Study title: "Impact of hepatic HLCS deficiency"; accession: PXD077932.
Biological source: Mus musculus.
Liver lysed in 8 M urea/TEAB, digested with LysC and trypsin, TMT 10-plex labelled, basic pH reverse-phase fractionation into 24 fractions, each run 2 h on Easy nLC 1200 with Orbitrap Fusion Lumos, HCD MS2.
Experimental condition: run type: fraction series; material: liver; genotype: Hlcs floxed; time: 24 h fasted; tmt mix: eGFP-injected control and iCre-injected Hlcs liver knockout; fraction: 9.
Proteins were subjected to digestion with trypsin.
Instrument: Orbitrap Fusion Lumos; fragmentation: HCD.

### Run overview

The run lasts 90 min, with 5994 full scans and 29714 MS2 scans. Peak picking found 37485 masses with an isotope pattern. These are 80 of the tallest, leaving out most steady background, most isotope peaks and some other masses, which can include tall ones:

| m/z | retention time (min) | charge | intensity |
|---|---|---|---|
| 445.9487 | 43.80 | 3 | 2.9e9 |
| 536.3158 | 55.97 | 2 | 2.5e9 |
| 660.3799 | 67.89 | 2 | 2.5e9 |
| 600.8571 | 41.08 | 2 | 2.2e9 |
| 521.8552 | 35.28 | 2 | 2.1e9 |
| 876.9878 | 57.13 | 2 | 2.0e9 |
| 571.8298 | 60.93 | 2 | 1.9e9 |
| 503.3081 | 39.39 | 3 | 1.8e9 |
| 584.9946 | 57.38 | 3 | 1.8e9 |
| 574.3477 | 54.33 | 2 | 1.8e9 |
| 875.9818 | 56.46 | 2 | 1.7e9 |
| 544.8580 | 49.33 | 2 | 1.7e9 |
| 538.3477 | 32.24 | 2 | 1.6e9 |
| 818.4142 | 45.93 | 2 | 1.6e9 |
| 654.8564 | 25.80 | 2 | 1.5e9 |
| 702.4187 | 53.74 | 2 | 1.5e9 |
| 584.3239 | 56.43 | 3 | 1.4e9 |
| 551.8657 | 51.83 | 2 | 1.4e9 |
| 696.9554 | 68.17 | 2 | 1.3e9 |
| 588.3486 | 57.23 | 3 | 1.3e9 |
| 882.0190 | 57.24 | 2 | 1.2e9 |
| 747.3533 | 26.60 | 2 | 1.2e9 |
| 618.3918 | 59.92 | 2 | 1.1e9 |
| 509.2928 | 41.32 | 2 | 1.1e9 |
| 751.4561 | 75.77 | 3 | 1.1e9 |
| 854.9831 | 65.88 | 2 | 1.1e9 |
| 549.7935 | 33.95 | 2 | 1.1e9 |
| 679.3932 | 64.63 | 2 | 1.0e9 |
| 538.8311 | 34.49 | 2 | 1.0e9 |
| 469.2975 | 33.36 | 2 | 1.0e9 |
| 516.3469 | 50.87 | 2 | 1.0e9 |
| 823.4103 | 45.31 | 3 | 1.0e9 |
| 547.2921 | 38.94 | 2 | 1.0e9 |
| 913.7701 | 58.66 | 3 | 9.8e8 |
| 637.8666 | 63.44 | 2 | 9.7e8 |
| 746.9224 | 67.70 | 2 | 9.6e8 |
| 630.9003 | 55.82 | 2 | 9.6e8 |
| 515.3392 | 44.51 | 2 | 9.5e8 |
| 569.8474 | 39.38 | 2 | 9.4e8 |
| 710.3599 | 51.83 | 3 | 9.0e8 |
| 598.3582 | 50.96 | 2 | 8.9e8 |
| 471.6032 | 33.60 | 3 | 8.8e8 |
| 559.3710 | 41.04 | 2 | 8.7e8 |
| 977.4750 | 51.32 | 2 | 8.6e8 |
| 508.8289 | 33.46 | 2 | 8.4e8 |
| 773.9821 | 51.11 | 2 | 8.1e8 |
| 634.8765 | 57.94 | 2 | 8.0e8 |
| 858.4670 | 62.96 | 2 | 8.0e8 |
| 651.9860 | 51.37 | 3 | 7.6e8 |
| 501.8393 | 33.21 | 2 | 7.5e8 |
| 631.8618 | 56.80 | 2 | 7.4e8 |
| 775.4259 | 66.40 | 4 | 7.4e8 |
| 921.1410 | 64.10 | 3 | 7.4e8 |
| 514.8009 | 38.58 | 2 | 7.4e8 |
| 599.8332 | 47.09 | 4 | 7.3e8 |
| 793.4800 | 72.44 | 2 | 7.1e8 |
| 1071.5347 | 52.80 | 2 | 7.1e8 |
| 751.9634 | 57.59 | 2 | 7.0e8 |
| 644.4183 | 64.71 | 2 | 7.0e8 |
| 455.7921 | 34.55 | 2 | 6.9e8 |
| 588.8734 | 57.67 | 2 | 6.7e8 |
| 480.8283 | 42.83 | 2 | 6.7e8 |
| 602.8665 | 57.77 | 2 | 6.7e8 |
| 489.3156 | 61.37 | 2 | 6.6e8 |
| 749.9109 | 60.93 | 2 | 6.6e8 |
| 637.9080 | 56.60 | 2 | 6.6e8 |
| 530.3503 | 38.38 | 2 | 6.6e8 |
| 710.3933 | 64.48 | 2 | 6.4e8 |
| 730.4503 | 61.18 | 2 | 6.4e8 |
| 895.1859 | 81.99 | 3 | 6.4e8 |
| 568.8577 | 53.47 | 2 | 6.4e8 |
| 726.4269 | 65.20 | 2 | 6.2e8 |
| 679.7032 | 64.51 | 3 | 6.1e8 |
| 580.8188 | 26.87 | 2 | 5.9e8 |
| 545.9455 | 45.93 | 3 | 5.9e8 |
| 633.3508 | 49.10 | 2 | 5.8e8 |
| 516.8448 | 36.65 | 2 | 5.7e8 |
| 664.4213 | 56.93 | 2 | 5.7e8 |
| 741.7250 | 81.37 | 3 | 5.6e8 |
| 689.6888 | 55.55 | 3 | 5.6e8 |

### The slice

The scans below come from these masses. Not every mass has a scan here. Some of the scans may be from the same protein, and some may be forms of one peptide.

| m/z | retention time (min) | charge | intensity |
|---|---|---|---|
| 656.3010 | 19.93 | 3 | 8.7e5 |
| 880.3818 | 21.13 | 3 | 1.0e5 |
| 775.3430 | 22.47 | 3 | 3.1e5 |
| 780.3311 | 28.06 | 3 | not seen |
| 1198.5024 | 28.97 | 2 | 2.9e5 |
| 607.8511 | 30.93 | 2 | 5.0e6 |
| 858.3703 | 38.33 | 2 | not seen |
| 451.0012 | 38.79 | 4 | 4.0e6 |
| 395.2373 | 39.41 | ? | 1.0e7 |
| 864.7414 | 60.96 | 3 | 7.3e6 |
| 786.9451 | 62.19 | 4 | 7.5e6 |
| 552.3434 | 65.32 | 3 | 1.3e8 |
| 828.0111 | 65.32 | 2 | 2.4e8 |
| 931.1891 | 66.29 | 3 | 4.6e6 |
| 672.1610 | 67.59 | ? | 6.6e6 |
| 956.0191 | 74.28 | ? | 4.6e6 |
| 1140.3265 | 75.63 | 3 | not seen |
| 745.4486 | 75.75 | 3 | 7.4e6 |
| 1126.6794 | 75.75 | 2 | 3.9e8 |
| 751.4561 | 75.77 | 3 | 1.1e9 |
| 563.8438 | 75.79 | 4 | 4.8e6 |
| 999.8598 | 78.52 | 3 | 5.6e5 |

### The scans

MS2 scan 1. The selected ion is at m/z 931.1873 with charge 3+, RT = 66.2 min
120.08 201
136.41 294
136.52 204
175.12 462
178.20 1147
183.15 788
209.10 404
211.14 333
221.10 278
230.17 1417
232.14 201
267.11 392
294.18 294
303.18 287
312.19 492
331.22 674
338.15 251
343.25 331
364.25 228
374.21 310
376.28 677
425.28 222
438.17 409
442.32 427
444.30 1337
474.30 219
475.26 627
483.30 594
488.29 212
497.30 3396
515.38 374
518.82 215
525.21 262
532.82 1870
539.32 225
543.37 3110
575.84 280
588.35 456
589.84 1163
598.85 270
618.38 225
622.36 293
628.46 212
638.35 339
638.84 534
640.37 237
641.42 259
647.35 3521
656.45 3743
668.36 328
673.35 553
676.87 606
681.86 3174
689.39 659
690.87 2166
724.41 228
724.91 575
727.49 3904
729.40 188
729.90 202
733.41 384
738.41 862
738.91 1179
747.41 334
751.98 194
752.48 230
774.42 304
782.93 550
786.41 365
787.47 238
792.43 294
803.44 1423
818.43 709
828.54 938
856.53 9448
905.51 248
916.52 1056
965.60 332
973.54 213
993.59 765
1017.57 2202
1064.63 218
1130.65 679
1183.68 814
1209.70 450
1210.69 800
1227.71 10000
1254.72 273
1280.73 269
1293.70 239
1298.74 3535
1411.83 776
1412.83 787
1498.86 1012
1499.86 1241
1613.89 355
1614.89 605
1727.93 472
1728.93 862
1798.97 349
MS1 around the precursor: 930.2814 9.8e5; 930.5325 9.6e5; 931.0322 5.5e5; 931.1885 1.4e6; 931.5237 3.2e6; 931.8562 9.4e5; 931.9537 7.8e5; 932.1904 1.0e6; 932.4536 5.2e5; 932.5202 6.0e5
Shortlist:
* [+229.1629]-TLVIAEHANDSLAPITLNTITAAGR (confidence 0.99)
Source protein: Electron transfer flavoprotein subunit alpha, mitochondrial (Etfa, Q99LC5)
Peak identities: y1 +R at 175.12 | y2 +G at 232.14 | y3 +A at 303.18 | y4 +A at 374.21 | y5 +T at 475.26 | y6 +I at 588.35 | y7 +T at 689.39 | y8 +N at 803.44 | y9 +L at 916.52 | y10 +T at 1017.57 | y11 +I at 1130.65 | y12 +P at 1227.71 | y13 +A at 1298.74 | y14 +L at 1411.83 | y15 +S at 1498.86 | y16 +D at 1613.89 | y17 +N at 1727.93 | y18 +A at 1798.97 | b1 +[+229.1629]-T at 331.22 | b2 +L at 444.30 | b3 +V at 543.37 | b4 +I at 656.45 | b5 +A at 727.49 | b6 +E at 856.53 | b7 +H at 993.59 | b7++ at 497.30 | b8 +A at 1064.63 | b8++ at 532.82 | b9++ +N at 589.84 | b10 +D at 1293.70 | b10++ at 647.35 | b11++ +S at 690.87 | b12++ +L at 747.41 | b13++ +A at 782.93 | y8-NH3 at 786.41 | y12-NH3 at 1210.69 | b7-H2O++ at 488.29 | b10-H2O++ at 638.35 | b10-NH3++ at 638.84 | b11-H2O++ at 681.86 | b12-H2O++ at 738.41 | b13-NH3++ at 774.42 | a3 at 515.38 | a4 at 628.46 | a6 at 828.54 | a7 at 965.60 | internal PI-CO at 183.15 | internal HA at 209.10 | internal PI at 211.14 | internal EH at 267.11 | internal PIT-H2O at 294.18 | internal PIT at 312.19 | internal AEH at 338.15 | internal PITL at 425.28 | internal HAND at 438.17 | internal PITLN at 539.32 | internal PITLNT at 640.37 | intact tag at 230.17 | b12-H2O++ iso1 at 738.91 | y14 iso1 at 1412.83 | y15 iso1 at 1499.86 | y16 iso1 at 1614.89 | y17 iso1 at 1728.93

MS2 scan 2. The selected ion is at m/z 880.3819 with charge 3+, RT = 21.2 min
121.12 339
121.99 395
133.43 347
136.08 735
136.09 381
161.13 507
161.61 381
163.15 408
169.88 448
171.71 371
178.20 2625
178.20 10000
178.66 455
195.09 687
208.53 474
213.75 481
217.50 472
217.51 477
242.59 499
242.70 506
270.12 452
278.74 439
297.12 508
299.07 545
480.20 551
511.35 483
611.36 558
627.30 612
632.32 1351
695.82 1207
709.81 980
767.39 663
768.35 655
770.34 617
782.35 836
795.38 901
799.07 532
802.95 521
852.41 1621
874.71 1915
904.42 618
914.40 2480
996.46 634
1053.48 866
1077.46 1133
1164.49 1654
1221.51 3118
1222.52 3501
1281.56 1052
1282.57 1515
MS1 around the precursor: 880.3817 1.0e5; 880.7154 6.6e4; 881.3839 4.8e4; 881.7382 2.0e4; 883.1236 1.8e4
Shortlist:
* [+229.1629]-GSGGGSYGSGGGGGGHGSYGSGSSSGGYR (confidence 0.90)
Source protein: Keratin, type II cytoskeletal 1 (KRT1, P04264, Homo sapiens) (or a close relative), a common contaminant
Peak identities: y8 at 770.34 | y10 +GS at 914.40 | y11 +Y at 1077.46 | y12 +S at 1164.49 | y13 +G at 1221.51 | b6 at 632.32 | b7 +Y at 795.38 | b8 +G at 852.41 | b10 +SG at 996.46 | b11 +G at 1053.48 | b15 at 1281.56 | b16++ +H at 709.81 | a7 at 767.39 | prec-NH3+++ at 874.71 | immonium Y at 136.08 | y13 iso1 at 1222.52 | b15 iso1 at 1282.57

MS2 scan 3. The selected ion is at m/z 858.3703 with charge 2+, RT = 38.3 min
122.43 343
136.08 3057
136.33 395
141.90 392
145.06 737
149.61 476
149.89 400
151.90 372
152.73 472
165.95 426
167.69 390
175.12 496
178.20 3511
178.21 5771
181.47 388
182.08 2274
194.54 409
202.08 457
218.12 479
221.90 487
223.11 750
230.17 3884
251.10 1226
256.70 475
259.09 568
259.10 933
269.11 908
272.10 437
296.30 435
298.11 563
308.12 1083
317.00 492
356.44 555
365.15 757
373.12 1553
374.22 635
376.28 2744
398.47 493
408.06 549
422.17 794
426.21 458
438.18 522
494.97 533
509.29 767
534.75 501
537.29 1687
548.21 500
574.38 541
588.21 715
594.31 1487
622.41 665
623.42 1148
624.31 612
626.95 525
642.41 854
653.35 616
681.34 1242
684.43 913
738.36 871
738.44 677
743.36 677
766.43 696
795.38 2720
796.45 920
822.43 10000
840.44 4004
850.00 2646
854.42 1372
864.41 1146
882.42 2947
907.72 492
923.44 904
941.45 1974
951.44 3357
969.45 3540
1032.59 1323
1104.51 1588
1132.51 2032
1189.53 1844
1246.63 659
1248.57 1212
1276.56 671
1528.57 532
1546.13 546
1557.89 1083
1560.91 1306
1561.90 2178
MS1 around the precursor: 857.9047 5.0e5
Shortlist:
* [+229.1629]-GSYGSGGSSYGSGGGSY (confidence 0.99)
Source protein: Keratin, type II cytoskeletal 1 (KRT1, P04264, Homo sapiens) (or a close relative), a common contaminant
Peak identities: y1 +Y at 182.08 | y2 +S at 269.11 | b2 +[+229.1629]-GS at 374.22 | b3 +Y at 537.29 | b4 +G at 594.31 | b5 +S at 681.34 | b6 +G at 738.36 | b7 +G at 795.38 | b8 +S at 882.42 | b9 +S at 969.45 | b10 +Y at 1132.51 | b11 +G at 1189.53 | b12 +S at 1276.56 | y2-H2O at 251.10 | y3-H2O at 308.12 | y4-H2O at 365.15 | y5-H2O at 422.17 | b8-H2O at 864.41 | b9-H2O at 951.44 | a3 at 509.29 | a5 at 653.35 | a8 at 854.42 | a9 at 941.45 | a10 at 1104.51 | a12 at 1248.57 | internal GSG at 202.08 | internal GSGG at 259.10 | immonium Y at 136.08 | intact tag at 230.17

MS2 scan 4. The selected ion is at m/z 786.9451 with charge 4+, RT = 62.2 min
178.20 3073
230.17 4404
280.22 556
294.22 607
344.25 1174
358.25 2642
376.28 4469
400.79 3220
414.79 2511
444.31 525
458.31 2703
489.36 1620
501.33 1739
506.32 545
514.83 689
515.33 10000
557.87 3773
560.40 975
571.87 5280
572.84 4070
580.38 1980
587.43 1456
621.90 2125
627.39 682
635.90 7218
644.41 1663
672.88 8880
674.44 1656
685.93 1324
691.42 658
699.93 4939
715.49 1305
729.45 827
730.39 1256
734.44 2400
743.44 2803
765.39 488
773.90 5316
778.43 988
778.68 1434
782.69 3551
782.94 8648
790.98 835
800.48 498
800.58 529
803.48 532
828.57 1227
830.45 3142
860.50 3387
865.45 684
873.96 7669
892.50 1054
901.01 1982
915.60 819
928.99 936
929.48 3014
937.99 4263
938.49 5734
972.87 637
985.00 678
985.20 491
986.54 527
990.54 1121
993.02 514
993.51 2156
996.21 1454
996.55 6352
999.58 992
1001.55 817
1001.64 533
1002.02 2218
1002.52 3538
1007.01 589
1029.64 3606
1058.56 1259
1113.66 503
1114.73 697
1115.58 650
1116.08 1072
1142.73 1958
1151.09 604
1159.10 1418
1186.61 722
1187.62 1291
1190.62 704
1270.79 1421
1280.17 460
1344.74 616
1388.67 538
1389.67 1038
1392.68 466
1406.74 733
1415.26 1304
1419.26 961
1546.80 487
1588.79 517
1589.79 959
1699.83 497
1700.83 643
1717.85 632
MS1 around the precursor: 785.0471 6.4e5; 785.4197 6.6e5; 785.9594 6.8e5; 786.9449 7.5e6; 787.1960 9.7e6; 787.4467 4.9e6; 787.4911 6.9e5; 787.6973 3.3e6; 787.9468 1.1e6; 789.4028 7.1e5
Shortlist:
* [+229.1629]-K[+229.1629]QISNLQQSISDAEQRGENALK[+229.1629] (confidence 0.99)
Source protein: Keratin, type II cytoskeletal 1 (KRT1, P04264, Homo sapiens) (or a close relative), a common contaminant
Peak identities: y1 +K[+229.1629] at 376.28 | y2 +L at 489.36 | y3 +A at 560.40 | y4 +N at 674.44 | y5 +E at 803.48 | y6 +G at 860.50 | y8++ +QR at 572.84 | y10 +AE at 1344.74 | y10++ at 672.88 | y11++ +D at 730.39 | y12 +S at 1546.80 | y12++ at 773.90 | y13++ +I at 830.45 | y14++ +S at 873.96 | y15++ +Q at 937.99 | y16++ +Q at 1002.02 | y17++ +L at 1058.56 | y18++ +N at 1115.58 | y19++ +S at 1159.10 | b1 +[+229.1629]-K[+229.1629] at 587.43 | b1++ at 294.22 | b2 +Q at 715.49 | b2++ at 358.25 | b3 +I at 828.57 | b3++ at 414.79 | b4 +S at 915.60 | b4++ at 458.31 | b5 +N at 1029.64 | b5++ at 515.33 | b6 +L at 1142.73 | b6++ at 571.87 | b7 +Q at 1270.79 | b7++ at 635.90 | b8++ +Q at 699.93 | b9++ +S at 743.44 | b12++ +ISD at 901.01 | y7-NH3 at 999.58 | y12-NH3++ at 765.39 | y14-NH3++ at 865.45 | y15-H2O++ at 928.99 | y15-NH3++ at 929.48 | y16-H2O++ at 993.02 | y16-NH3++ at 993.51 | b5-H2O++ at 506.32 | b7-NH3++ at 627.39 | b8-NH3++ at 691.42 | b9-H2O++ at 734.44 | b10-H2O++ at 790.98 | b12-NH3++ at 892.50 | a3 at 800.58 | a5 at 1001.64 | a6 at 1114.73 | prec-NH3++++ at 782.69 | intact tag at 230.17 | prec-NH3++++ iso1 at 782.94 | y15++ iso1 at 938.49 | y16++ iso1 at 1002.52 | y18++ iso1 at 1116.08

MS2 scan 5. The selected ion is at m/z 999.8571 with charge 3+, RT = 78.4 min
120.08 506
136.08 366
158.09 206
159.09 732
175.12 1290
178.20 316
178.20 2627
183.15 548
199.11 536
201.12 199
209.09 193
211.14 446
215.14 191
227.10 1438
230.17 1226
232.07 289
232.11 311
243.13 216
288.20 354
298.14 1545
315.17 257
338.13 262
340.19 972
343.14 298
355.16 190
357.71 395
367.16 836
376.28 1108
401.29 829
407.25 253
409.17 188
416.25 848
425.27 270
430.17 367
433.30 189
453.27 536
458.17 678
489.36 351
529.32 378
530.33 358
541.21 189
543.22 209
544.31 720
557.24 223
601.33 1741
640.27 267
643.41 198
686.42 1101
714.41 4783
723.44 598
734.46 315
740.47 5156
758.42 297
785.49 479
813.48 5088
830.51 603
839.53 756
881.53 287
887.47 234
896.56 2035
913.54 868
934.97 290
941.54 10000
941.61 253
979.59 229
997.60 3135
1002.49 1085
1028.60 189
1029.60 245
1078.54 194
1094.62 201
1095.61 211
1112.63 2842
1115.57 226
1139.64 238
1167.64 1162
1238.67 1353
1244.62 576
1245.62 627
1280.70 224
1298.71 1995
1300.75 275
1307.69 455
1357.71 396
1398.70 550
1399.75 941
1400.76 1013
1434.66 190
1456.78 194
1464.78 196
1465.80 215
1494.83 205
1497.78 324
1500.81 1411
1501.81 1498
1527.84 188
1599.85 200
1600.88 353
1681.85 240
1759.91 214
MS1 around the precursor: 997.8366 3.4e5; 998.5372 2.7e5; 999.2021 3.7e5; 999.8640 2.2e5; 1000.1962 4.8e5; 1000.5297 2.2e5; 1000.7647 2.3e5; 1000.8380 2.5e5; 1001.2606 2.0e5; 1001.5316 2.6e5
Shortlist:
* [+229.1629]-WQGLVQPEAC[+57.0215]VTTWDTGVPLELLR (confidence 0.99)
Source protein: 2-oxoadipate dehydrogenase complex component E1 (Dhtkd1, A2ATU0)
Peak identities: y1 +R at 175.12 | y2 +L at 288.20 | y3 +L at 401.29 | y4 +E at 530.33 | y5 +L at 643.41 | y6 +P at 740.47 | y7 +V at 839.53 | y8 +G at 896.56 | y9 +T at 997.60 | y10 +D at 1112.63 | y11 +W at 1298.71 | y12 +T at 1399.75 | y13 +T at 1500.81 | y15 +C[+57.0215]V at 1759.91 | b1 +[+229.1629]-W at 416.25 | b2 +Q at 544.31 | b3 +G at 601.33 | b4 +L at 714.41 | b5 +V at 813.48 | b6 +Q at 941.54 | b8 +PE at 1167.64 | b9 +A at 1238.67 | b10 +C[+57.0215] at 1398.70 | b11 +V at 1497.78 | y1-NH3 at 158.09 | y6-NH3 at 723.44 | y9-H2O at 979.59 | y10-H2O at 1094.62 | y10-NH3 at 1095.61 | y11-H2O at 1280.70 | b13-H2O at 1681.85 | a4 at 686.42 | a5 at 785.49 | a6 at 913.54 | a8 at 1139.64 | internal PL-CO at 183.15 | internal PE-CO at 199.11 | internal VT at 201.12 | internal PE-H2O at 209.09 | internal PL at 211.14 | internal LE-CO at 215.14 | internal PE at 227.10 | internal AC[+57.0215] at 232.07 | internal LE at 243.13 | internal PEA at 298.14 | internal PLE at 340.19 | internal QPE at 355.16 | internal PLEL at 453.27 | internal PEAC[+57.0215] at 458.17 | internal PEAC[+57.0215]V at 557.24 | immonium W at 159.09 | intact tag at 230.17 | y12 iso1 at 1400.76 | y13 iso1 at 1501.81

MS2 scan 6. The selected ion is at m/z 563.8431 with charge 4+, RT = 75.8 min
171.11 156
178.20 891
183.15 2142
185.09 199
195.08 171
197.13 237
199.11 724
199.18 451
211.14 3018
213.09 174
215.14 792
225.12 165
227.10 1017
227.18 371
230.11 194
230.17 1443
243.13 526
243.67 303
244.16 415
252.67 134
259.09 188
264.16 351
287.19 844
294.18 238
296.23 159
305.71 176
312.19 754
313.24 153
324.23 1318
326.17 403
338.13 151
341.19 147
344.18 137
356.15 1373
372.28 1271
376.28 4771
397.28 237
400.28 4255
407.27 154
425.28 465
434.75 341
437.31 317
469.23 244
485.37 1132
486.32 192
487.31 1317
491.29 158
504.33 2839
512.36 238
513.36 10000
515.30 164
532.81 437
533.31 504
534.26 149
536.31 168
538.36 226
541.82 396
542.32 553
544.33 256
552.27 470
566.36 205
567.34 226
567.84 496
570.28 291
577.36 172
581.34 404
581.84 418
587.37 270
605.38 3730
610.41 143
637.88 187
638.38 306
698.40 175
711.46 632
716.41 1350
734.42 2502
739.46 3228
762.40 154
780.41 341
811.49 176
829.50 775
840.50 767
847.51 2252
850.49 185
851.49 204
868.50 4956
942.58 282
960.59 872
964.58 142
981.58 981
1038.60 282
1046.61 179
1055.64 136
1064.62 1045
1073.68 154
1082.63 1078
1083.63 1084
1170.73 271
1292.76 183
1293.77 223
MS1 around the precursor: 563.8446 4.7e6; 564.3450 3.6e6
Shortlist:
* [+229.1629]-GLLPEELTPLILETQK[+229.1629] (confidence 0.99)
Source protein: Electron transfer flavoprotein subunit alpha, mitochondrial (Etfa, Q99LC5)
Peak identities: y1 +K[+229.1629] at 376.28 | y2 +Q at 504.33 | y2++ at 252.67 | y3 +T at 605.38 | y4 +E at 734.42 | y5 +L at 847.51 | y6 +I at 960.59 | y7 +L at 1073.68 | y8 +P at 1170.73 | b1 +[+229.1629]-G at 287.19 | b2 +L at 400.28 | b3 +L at 513.36 | b4 +P at 610.41 | b5 +E at 739.46 | b6 +E at 868.50 | b7 +L at 981.58 | b8 +T at 1082.63 | b10 +PL at 1292.76 | y2-H2O at 486.32 | y2-NH3 at 487.31 | y2-NH3++ at 244.16 | y3-H2O at 587.37 | y4-H2O at 716.41 | y5-H2O at 829.50 | y6-H2O at 942.58 | b6-H2O at 850.49 | b8-H2O at 1064.62 | a2 at 372.28 | a3 at 485.37 | a5 at 711.46 | a6 at 840.50 | internal TP-CO at 171.11 | internal LP-CO at 183.15 | internal LT-H2O at 197.13 | internal TP at 199.11 | internal LL-CO at 199.18 | internal LP at 211.14 | internal LT at 215.14 | internal EL-H2O at 225.12 | internal PE at 227.10 | internal LL at 227.18 | internal TQ at 230.11 | internal EL at 243.13 | internal EE at 259.09 | internal LTP-H2O at 294.18 | internal LTP at 312.19 | internal LLP at 324.23 | internal ELT-H2O at 326.17 | internal PEE-H2O at 338.13 | internal ELT at 344.18 | internal PEE at 356.15 | internal LTPL at 425.28 | internal PLIL at 437.31 | internal LPEE at 469.23 | internal PLILE at 566.36 | internal PEELT at 570.28 | intact tag at 230.17 | b8 iso1 at 1083.63 | b10 iso1 at 1293.77

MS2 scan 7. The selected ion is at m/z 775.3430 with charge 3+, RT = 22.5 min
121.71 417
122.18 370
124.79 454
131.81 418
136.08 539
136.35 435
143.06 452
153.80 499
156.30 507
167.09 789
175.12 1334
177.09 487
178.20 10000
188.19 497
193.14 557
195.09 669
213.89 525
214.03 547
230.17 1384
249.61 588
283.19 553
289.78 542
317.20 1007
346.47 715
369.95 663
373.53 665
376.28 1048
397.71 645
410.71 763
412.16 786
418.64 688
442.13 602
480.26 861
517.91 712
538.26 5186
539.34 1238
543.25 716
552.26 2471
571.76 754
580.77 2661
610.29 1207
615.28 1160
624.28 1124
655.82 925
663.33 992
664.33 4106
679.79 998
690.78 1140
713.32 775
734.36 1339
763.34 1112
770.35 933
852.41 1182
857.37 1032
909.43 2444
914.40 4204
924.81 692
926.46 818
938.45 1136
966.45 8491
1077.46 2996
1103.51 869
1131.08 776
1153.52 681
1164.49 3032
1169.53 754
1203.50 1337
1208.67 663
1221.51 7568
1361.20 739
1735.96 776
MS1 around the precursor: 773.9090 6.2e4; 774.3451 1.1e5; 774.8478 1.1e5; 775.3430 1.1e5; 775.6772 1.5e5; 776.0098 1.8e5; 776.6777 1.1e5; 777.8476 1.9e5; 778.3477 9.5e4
Relative to scan 2, the neutral mass is about 315.12 Da lighter. Recurring here: that scan's y8, y10, y11, y12 and y13. Moved by the same mass, divided by the ion's charge: that scan's b6 to 317.20 (b1 here), b7 to 480.26 (b2 here), b15 to 966.45 (b10 here), b16++ to 552.26 (b11++ here).
Shortlist:
* [+229.1629]-SYGSGGGGGGHGSYGSGSSSGGYR (confidence 0.99)
Source protein: Keratin, type II cytoskeletal 1 (KRT1, P04264, Homo sapiens) (or a close relative), a common contaminant
Peak identities: y1 +R at 175.12 | y7 at 713.32 | y8 +G at 770.35 | y9 +S at 857.37 | y10 +G at 914.40 | y11 +Y at 1077.46 | y12 +S at 1164.49 | y13 +G at 1221.51 | y14++ +H at 679.79 | b1 +[+229.1629]-S at 317.20 | b2 +Y at 480.26 | b8 at 852.41 | b9 +G at 909.43 | b10 +G at 966.45 | b11 +H at 1103.51 | b11++ at 552.26 | b12++ +G at 580.77 | b13++ +S at 624.28 | y13-H2O at 1203.50 | b5-H2O at 663.33 | b11-H2O++ at 543.25 | b12-H2O++ at 571.76 | b13-H2O++ at 615.28 | a10 at 938.45 | internal GH-CO at 167.09 | internal GH at 195.09 | immonium Y at 136.08 | intact tag at 230.17

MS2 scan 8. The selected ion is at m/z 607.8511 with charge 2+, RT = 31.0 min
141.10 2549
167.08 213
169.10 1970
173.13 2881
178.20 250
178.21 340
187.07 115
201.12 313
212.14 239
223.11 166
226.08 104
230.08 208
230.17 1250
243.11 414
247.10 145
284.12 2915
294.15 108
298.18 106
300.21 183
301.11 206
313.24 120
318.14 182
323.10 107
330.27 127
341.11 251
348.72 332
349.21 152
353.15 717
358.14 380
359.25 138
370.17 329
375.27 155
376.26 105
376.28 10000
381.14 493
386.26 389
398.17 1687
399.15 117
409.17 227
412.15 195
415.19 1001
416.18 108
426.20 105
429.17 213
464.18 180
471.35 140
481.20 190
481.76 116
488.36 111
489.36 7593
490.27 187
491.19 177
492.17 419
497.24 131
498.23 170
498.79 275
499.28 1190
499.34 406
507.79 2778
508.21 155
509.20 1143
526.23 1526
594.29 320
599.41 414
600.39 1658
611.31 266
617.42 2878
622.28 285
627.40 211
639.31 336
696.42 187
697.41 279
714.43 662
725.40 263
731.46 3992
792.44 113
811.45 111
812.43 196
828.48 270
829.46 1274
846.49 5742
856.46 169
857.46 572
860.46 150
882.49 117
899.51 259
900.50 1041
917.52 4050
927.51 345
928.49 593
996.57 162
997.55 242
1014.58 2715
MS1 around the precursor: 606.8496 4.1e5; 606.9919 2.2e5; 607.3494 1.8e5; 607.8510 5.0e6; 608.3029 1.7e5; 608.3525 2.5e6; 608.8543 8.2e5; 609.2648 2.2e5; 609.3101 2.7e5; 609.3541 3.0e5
Shortlist:
* SIPADNQIK[+229.1629] (confidence 0.99)
Source protein: NAD(P)H dehydrogenase [quinone] 1 (Nqo1, Q64669)
Peak identities: y1 +K[+229.1629] at 376.28 | y2 +I at 489.36 | y3 +Q at 617.42 | y4 +N at 731.46 | y5 +D at 846.49 | y6 +A at 917.52 | y7 +P at 1014.58 | y7++ at 507.79 | b2 +SI at 201.12 | b3 +P at 298.18 | y1-NH3 at 359.25 | y2-H2O at 471.35 | y3-H2O at 599.41 | y3-NH3 at 600.39 | y4-NH3 at 714.43 | y5-H2O at 828.48 | y5-NH3 at 829.46 | y6-H2O at 899.51 | y6-NH3 at 900.50 | y7-H2O at 996.57 | y7-NH3 at 997.55 | y7-H2O++ at 498.79 | y7-NH3++ at 499.28 | a2 at 173.13 | internal PA-CO at 141.10 | internal PA at 169.10 | internal AD at 187.07 | internal DN at 230.08 | internal NQ at 243.11 | internal PAD at 284.12 | internal ADN at 301.11 | internal DNQ at 358.14 | internal PADN at 398.17 | internal ADNQ at 429.17 | internal PADNQ at 526.23 | internal PADNQI at 639.31 | intact tag at 230.17

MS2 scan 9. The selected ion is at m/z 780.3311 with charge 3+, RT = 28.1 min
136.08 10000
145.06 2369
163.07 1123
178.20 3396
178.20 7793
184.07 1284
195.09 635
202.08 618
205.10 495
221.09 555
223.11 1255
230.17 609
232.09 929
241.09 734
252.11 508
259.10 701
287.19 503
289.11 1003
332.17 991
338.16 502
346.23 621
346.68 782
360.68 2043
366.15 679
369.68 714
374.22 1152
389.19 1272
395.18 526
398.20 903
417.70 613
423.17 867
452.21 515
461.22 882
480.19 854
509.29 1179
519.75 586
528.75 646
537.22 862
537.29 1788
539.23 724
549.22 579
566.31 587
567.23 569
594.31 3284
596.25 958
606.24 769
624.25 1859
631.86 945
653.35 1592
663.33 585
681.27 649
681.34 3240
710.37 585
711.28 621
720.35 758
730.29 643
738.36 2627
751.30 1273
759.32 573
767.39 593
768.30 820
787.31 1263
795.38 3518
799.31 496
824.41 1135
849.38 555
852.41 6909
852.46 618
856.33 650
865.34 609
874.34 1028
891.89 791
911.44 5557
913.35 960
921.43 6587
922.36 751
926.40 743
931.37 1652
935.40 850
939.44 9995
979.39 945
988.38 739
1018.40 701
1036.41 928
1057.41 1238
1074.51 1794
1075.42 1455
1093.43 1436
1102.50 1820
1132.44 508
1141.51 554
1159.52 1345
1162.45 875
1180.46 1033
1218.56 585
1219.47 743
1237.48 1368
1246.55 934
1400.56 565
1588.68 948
Compared with scan 3, the neutral mass is about 623.25 Da heavier. The peaks in common include scan 3's b2, b3, b4, b5, b6 and b7.
Shortlist:
* [+229.1629]-GSYGSGGSSYGSGGGSYGSGGGGGGH (confidence 0.85)
Source protein: Keratin, type II cytoskeletal 1 (KRT1, P04264, Homo sapiens) (or a close relative), a common contaminant
Peak identities: b1 +[+229.1629]-G at 287.19 | b2 +S at 374.22 | b3 +Y at 537.29 | b4 +G at 594.31 | b5 +S at 681.34 | b6 +G at 738.36 | b7 +G at 795.38 | y2-H2O at 195.09 | y3-H2O at 252.11 | y8-H2O at 567.23 | y9-H2O at 624.25 | y10-H2O at 787.31 | y11-H2O at 874.34 | y12-H2O at 931.37 | y13-H2O at 988.38 | y15-H2O at 1132.44 | b5-H2O at 663.33 | b6-H2O at 720.35 | a2 at 346.23 | a3 at 509.29 | a4 at 566.31 | a5 at 653.35 | a6 at 710.37 | a7 at 767.39 | internal GSG-H2O at 184.07 | internal GSG at 202.08 | internal GSS at 232.09 | internal GSGG at 259.10 | internal SGGS at 289.11 | immonium Y at 136.08 | intact tag at 230.17

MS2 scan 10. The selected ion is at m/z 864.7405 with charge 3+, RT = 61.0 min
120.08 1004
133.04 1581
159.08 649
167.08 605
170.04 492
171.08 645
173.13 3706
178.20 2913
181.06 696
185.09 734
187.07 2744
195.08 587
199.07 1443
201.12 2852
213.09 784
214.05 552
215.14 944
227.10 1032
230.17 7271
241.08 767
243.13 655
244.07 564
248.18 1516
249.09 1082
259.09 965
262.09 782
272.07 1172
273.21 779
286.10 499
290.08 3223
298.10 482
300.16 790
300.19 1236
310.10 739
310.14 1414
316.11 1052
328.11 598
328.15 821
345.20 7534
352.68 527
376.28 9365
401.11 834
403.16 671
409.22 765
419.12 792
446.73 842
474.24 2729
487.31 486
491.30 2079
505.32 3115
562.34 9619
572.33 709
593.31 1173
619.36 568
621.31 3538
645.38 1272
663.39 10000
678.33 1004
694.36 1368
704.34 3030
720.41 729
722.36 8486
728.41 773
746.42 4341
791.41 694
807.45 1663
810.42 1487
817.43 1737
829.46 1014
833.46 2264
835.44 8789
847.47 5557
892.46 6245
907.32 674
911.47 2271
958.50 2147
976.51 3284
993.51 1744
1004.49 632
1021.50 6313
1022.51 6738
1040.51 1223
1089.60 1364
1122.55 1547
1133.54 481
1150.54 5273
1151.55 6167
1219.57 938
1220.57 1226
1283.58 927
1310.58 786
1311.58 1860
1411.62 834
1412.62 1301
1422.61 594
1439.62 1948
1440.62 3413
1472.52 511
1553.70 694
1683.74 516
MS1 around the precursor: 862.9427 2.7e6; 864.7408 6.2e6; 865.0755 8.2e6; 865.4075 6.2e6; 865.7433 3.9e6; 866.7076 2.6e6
Shortlist:
* [+229.1629]-N[+0.9840]EFTLGEEC[+57.0215]ELETM[+15.9949]TGEK[+229.1629] (confidence 0.99)
Source protein: Fatty acid-binding protein, liver (Fabp1, P12710)
Peak identities: y1 +K[+229.1629] at 376.28 | y2 +E at 505.32 | y3 +G at 562.34 | y4 +T at 663.39 | y5 +M[+15.9949] at 810.42 | y6 +T at 911.47 | y7 +E at 1040.51 | b1 +[+229.1629]-N[+0.9840] at 345.20 | b2 +E at 474.24 | b3 +F at 621.31 | b4 +T at 722.36 | b5 +L at 835.44 | b6 +G at 892.46 | b7 +E at 1021.50 | b8 +E at 1150.54 | b9 +C[+57.0215] at 1310.58 | b10 +E at 1439.62 | y2-H2O at 487.31 | y4-H2O at 645.38 | y5-CH4SO at 746.42 | y6-CH4SO at 847.47 | y7-CH4SO at 976.51 | y7-H2O at 1022.51 | y8-CH4SO at 1089.60 | y11-H2O at 1553.70 | b4-H2O at 704.34 | b5-H2O at 817.43 | a3 at 593.31 | a4 at 694.36 | a5 at 807.45 | a7 at 993.51 | a8 at 1122.55 | a10 at 1411.62 | internal TG at 159.08 | internal GE at 187.07 | internal TL at 215.14 | internal EE-H2O at 241.08 | internal EL at 243.13 | internal TM[+15.9949] at 249.09 | internal EE at 259.09 | internal EC[+57.0215]-CO at 262.09 | internal EC[+57.0215]-H2O at 272.07 | internal EC[+57.0215] at 290.08 | internal GEE-H2O at 298.10 | internal LGE at 300.16 | internal GEE at 316.11 | internal EEC[+57.0215]-H2O at 401.11 | internal C[+57.0215]EL at 403.16 | internal EEC[+57.0215] at 419.12 | immonium F at 120.08 | immonium C(cam) at 133.04 | intact tag at 230.17 | b8 iso1 at 1151.55 | a10 iso1 at 1412.62

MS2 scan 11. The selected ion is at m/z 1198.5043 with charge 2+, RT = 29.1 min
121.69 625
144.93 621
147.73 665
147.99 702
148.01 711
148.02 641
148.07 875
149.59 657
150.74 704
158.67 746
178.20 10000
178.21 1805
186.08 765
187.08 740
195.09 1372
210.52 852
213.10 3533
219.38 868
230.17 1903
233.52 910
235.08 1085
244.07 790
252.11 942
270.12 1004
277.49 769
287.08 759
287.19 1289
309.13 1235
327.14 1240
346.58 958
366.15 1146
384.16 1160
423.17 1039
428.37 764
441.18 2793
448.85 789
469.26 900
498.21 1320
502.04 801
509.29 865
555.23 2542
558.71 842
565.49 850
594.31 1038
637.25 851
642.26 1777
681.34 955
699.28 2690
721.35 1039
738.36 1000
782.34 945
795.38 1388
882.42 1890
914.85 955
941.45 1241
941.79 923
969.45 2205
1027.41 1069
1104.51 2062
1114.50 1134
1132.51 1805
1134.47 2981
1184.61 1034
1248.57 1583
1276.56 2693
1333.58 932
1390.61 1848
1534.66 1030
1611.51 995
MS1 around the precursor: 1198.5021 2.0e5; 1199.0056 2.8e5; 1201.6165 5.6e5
Compared with scan 9, this peptide measures about 57.02 Da heavier. The peaks in common include that scan's b1, b4, b5, b6 and b7.
Shortlist:
* [+229.1629]-GSYGSGGSSYGSGGGSYGSGGGGGGHG (confidence 0.99)
Source protein: Keratin, type II cytoskeletal 1 (KRT1, P04264, Homo sapiens) (or a close relative), a common contaminant
Peak identities: y2 +HG at 213.10 | y3 +G at 270.12 | y4 +G at 327.14 | y5 +G at 384.16 | y6 +G at 441.18 | y7 +G at 498.21 | y8 +G at 555.23 | y9 +S at 642.26 | y10 +G at 699.28 | b1 +[+229.1629]-G at 287.19 | b4 +SYG at 594.31 | b5 +S at 681.34 | b6 +G at 738.36 | b7 +G at 795.38 | b8 +S at 882.42 | b9 +S at 969.45 | b10 +Y at 1132.51 | b12 +GS at 1276.56 | b13 +G at 1333.58 | b14 +G at 1390.61 | b16 +GS at 1534.66 | y2-H2O at 195.09 | y3-H2O at 252.11 | y4-H2O at 309.13 | b10-H2O at 1114.50 | a3 at 509.29 | a9 at 941.45 | a10 at 1104.51 | a12 at 1248.57 | intact tag at 230.17

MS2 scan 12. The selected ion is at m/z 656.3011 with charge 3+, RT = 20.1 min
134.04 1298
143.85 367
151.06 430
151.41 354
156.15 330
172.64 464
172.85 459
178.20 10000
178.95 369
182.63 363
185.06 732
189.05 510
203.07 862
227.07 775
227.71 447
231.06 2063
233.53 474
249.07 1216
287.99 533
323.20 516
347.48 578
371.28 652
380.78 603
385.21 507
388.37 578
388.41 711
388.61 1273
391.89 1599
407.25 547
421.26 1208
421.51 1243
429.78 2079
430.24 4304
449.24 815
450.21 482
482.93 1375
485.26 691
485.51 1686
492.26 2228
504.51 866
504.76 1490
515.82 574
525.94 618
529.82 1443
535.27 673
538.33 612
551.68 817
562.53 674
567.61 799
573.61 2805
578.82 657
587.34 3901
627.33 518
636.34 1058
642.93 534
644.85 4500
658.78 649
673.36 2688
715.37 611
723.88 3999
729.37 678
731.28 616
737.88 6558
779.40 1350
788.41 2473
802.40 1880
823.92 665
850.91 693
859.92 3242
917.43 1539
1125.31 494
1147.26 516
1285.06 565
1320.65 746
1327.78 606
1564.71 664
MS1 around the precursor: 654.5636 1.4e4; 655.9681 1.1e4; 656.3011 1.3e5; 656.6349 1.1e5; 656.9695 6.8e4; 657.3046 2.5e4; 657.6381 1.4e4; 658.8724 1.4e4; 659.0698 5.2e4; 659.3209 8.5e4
Shortlist:
* [+229.1629]-K[+229.1629]RDAEDDGEEDDD (confidence 0.99)
Source protein: Acidic leucine-rich nuclear phosphoprotein 32 family member E (Anp32e, P97822)
Peak identities: y1 +D at 134.04 | y2 +D at 249.07 | b3++ +[+229.1629]-K[+229.1629]RD at 429.78 | b5++ +AE at 529.82 | b6++ +D at 587.34 | b7++ +D at 644.85 | b8++ +G at 673.36 | b9++ +E at 737.88 | b10++ +E at 802.40 | b11++ +D at 859.92 | b12++ +D at 917.43 | y2-H2O at 231.06 | b3-NH3++ at 421.26 | b6-NH3++ at 578.82 | b7-NH3++ at 636.34 | b9-NH3++ at 729.37 | b11-H2O++ at 850.91

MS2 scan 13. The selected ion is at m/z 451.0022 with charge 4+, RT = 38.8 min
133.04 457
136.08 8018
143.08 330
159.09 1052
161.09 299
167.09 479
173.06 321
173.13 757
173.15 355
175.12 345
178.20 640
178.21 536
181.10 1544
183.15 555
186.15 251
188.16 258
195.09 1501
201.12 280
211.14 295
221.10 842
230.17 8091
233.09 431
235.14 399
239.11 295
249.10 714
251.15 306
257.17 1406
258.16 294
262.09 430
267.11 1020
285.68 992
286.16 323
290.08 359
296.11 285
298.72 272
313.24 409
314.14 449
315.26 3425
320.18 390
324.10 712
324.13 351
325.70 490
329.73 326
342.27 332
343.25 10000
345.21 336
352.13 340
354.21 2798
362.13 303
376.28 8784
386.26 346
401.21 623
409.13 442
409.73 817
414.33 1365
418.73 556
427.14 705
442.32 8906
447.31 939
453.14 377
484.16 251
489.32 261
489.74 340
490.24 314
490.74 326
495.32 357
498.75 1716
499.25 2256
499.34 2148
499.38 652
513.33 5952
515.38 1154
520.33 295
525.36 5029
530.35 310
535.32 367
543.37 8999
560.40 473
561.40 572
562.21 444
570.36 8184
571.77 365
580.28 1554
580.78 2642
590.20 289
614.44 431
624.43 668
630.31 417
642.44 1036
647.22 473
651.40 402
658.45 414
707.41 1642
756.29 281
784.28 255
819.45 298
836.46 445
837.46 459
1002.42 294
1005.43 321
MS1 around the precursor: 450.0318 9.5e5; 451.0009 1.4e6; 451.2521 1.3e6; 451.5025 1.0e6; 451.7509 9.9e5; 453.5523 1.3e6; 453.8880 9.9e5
Shortlist:
* [+229.1629]-LVTVYC[+57.0215]EHGHK[+229.1629] (confidence 0.99)
Source protein: 2-oxoadipate dehydrogenase complex component E1 (Dhtkd1, A2ATU0)
Peak identities: y1 +K[+229.1629] at 376.28 | y2 +H at 513.33 | y2++ at 257.17 | y3 +G at 570.36 | y3++ at 285.68 | y4 +H at 707.41 | y4++ at 354.21 | y5 +E at 836.46 | y5++ at 418.73 | y6++ +C[+57.0215] at 498.75 | y7++ +Y at 580.28 | b1 +[+229.1629]-L at 343.25 | b2 +V at 442.32 | b3 +T at 543.37 | b4 +V at 642.44 | y2-H2O at 495.32 | y5-H2O++ at 409.73 | y6-H2O++ at 489.74 | y6-NH3++ at 490.24 | b3-H2O at 525.36 | b4-H2O at 624.43 | a1 at 315.26 | a2 at 414.33 | a3 at 515.38 | a4 at 614.44 | internal HG-CO at 167.09 | internal VT-CO at 173.13 | internal HG at 195.09 | internal VT at 201.12 | internal EH-CO at 239.11 | internal EH-H2O at 249.10 | internal C[+57.0215]E-CO at 262.09 | internal EH at 267.11 | internal C[+57.0215]E at 290.08 | internal YC[+57.0215]-CO at 296.11 | internal YC[+57.0215] at 324.10 | internal EHG at 324.13 | internal C[+57.0215]EH-H2O at 409.13 | internal C[+57.0215]EH at 427.14 | internal YC[+57.0215]E at 453.14 | internal C[+57.0215]EHG at 484.16 | internal YC[+57.0215]EH at 590.20 | immonium C(cam) at 133.04 | immonium Y at 136.08 | intact tag at 230.17 | y6-NH3++ iso1 at 490.74 | y5 iso1 at 837.46

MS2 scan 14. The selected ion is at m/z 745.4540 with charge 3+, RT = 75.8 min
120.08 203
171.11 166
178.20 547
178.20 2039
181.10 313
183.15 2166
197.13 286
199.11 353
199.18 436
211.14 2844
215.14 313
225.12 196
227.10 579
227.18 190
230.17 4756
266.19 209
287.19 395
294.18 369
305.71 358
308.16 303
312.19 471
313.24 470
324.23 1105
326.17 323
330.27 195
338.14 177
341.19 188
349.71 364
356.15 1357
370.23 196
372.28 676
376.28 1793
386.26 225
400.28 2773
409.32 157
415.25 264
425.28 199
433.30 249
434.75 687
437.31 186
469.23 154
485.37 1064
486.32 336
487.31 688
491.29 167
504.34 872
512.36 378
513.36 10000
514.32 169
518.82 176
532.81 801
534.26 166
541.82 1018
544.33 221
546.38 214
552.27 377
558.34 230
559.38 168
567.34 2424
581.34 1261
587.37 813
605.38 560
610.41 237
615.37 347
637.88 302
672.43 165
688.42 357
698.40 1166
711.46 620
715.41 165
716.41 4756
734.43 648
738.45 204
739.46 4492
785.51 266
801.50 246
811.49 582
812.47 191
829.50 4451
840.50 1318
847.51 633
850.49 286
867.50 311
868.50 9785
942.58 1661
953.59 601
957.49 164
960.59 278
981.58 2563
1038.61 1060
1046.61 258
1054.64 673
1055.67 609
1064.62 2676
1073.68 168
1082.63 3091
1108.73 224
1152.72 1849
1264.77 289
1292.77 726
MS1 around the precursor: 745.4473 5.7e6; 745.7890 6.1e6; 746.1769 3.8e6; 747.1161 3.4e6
Shortlist: no reliable match

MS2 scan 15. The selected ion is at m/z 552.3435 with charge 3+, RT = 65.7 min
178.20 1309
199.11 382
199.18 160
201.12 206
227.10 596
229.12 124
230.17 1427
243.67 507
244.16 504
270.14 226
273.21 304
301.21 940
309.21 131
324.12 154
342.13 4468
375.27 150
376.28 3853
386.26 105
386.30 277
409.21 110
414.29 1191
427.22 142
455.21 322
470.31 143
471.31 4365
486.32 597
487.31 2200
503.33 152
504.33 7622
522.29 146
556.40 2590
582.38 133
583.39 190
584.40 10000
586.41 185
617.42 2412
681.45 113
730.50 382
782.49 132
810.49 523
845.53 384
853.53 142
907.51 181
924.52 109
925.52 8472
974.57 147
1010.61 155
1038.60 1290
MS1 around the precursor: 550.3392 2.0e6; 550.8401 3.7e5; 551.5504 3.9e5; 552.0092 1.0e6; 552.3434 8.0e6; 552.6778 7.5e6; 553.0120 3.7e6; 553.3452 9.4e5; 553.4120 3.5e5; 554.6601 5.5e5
Shortlist:
* [+229.1629]-AIGLPEDLIQK[+229.1629] (confidence 0.99)
Source protein: Fatty acid-binding protein, liver (Fabp1, P12710)
Peak identities: y1 +K[+229.1629] at 376.28 | y2 +Q at 504.33 | y3 +I at 617.42 | y3++ at 309.21 | y4 +L at 730.50 | y5 +D at 845.53 | y6 +E at 974.57 | b1 +[+229.1629]-A at 301.21 | b2 +I at 414.29 | b3 +G at 471.31 | b4 +L at 584.40 | b5 +P at 681.45 | b6 +E at 810.49 | b7 +D at 925.52 | b8 +L at 1038.60 | y2-H2O at 486.32 | y2-NH3 at 487.31 | y2-NH3++ at 244.16 | b7-H2O at 907.51 | a1 at 273.21 | a2 at 386.30 | a4 at 556.40 | a6 at 782.49 | a8 at 1010.61 | internal PE-CO at 199.11 | internal DL-CO at 201.12 | internal PE at 227.10 | internal DL at 229.12 | internal PED-H2O at 324.12 | internal PED at 342.13 | internal LPED at 455.21 | intact tag at 230.17

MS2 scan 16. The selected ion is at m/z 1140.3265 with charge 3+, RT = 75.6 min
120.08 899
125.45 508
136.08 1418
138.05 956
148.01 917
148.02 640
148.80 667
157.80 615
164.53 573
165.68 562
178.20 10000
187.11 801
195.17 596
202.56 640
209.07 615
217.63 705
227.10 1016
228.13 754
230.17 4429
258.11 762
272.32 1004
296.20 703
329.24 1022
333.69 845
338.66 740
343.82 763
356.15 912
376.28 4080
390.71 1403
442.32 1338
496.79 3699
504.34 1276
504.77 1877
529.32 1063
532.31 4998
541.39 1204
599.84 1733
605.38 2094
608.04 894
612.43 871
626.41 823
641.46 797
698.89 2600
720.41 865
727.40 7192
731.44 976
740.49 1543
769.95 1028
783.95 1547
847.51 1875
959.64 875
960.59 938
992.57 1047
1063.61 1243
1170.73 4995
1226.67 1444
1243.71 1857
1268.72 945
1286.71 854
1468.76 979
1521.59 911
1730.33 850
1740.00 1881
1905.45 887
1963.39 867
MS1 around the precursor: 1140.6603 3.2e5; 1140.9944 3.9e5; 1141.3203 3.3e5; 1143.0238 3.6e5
Relative to scan 6, this peptide measures about 1166.61 Da heavier. Recurring here: that scan's y1, y2, y3, y5, y6 and y8.
Shortlist:
* [+229.1629]-VLVAQHDAYK[+42.0106]GLLPEELTPLILETQK[+229.1629] (confidence 0.90)
Source protein: Electron transfer flavoprotein subunit alpha, mitochondrial (Etfa, Q99LC5)
Peak identities: y1 +K[+229.1629] at 376.28 | y2 +Q at 504.34 | y3 +T at 605.38 | y5 +LE at 847.51 | y6 +I at 960.59 | y8 +PL at 1170.73 | y13 at 1740.00 | b1 +[+229.1629]-V at 329.24 | b2 +L at 442.32 | b3 +V at 541.39 | b4 +A at 612.43 | b5 +Q at 740.49 | b7 +HD at 992.57 | b7++ at 496.79 | b8 +A at 1063.61 | b8++ at 532.31 | b9 +Y at 1226.67 | b10++ +K[+42.0106] at 698.89 | b11++ +G at 727.40 | b12++ +L at 783.95 | internal PE at 227.10 | internal K[+42.0106]G at 228.13 | internal PEE at 356.15 | immonium Y at 136.08 | intact tag at 230.17

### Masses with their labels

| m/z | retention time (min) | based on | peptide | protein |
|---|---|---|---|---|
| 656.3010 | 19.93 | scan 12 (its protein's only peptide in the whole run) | [+229.1629]-K[+229.1629]RDAEDDGEEDDD | Anp32e (rests on one peptide) |
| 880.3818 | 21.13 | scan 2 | [+229.1629]-GSGGGSYGSGGGGGGHGSYGSGSSSGGYR | KRT1 of Homo sapiens (or a close relative), a contaminant |
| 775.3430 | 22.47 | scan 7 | [+229.1629]-SYGSGGGGGGHGSYGSGSSSGGYR | KRT1 of Homo sapiens (or a close relative), a contaminant |
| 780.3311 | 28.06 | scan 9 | [+229.1629]-GSYGSGGSSYGSGGGSYGSGGGGGGH | KRT1 of Homo sapiens (or a close relative), a contaminant |
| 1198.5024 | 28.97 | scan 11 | [+229.1629]-GSYGSGGSSYGSGGGSYGSGGGGGGHG | KRT1 of Homo sapiens (or a close relative), a contaminant |
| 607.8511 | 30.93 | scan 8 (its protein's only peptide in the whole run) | SIPADNQIK[+229.1629] | Nqo1 (rests on one peptide) |
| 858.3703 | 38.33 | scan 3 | [+229.1629]-GSYGSGGSSYGSGGGSY | KRT1 of Homo sapiens (or a close relative), a contaminant |
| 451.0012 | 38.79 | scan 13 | [+229.1629]-LVTVYC[+57.0215]EHGHK[+229.1629] | Dhtkd1 |
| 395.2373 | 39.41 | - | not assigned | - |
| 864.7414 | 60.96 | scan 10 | [+229.1629]-N[+0.9840]EFTLGEEC[+57.0215]ELETM[+15.9949]TGEK[+229.1629] | Fabp1 |
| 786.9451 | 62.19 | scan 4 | [+229.1629]-K[+229.1629]QISNLQQSISDAEQRGENALK[+229.1629] | KRT1 of Homo sapiens (or a close relative), a contaminant |
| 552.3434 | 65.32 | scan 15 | [+229.1629]-AIGLPEDLIQK[+229.1629] | Fabp1 |
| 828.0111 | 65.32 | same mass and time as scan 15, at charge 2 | [+229.1629]-AIGLPEDLIQK[+229.1629] | Fabp1 |
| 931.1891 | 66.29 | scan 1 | [+229.1629]-TLVIAEHANDSLAPITLNTITAAGR | Etfa |
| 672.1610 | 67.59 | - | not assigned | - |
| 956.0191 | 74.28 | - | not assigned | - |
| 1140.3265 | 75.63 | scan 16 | [+229.1629]-VLVAQHDAYK[+42.0106]GLLPEELTPLILETQK[+229.1629] | Etfa |
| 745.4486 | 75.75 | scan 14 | not assigned | - |
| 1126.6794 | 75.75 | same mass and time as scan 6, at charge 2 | [+229.1629]-GLLPEELTPLILETQK[+229.1629] | Etfa |
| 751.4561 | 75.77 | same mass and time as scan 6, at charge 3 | [+229.1629]-GLLPEELTPLILETQK[+229.1629] | Etfa |
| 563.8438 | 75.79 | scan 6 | [+229.1629]-GLLPEELTPLILETQK[+229.1629] | Etfa |
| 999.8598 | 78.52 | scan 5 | [+229.1629]-WQGLVQPEAC[+57.0215]VTTWDTGVPLELLR | Dhtkd1 |

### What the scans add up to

- Scans 1, 6 and 16: 3 peptides of Electron transfer flavoprotein subunit alpha, mitochondrial (Etfa, Q99LC5). These scans cover residues 22-46 and 76-101 of its 333 residues.
- Scans 2, 3, 4, 7, 9 and 11: 6 peptides of Keratin, type II cytoskeletal 1 (KRT1, P04264, Homo sapiens), a common contaminant. These scans cover residues 417-438 and 550-588 of its 644 residues.
- Scans 5 and 13: 2 peptides of 2-oxoadipate dehydrogenase complex component E1 (Dhtkd1, A2ATU0). These scans cover residues 60-70 and 510-533 of its 921 residues.
- Scans 10 and 15: 2 peptides of Fatty acid-binding protein, liver (Fabp1, P12710). These scans cover residues 21-31 and 61-78 of its 127 residues.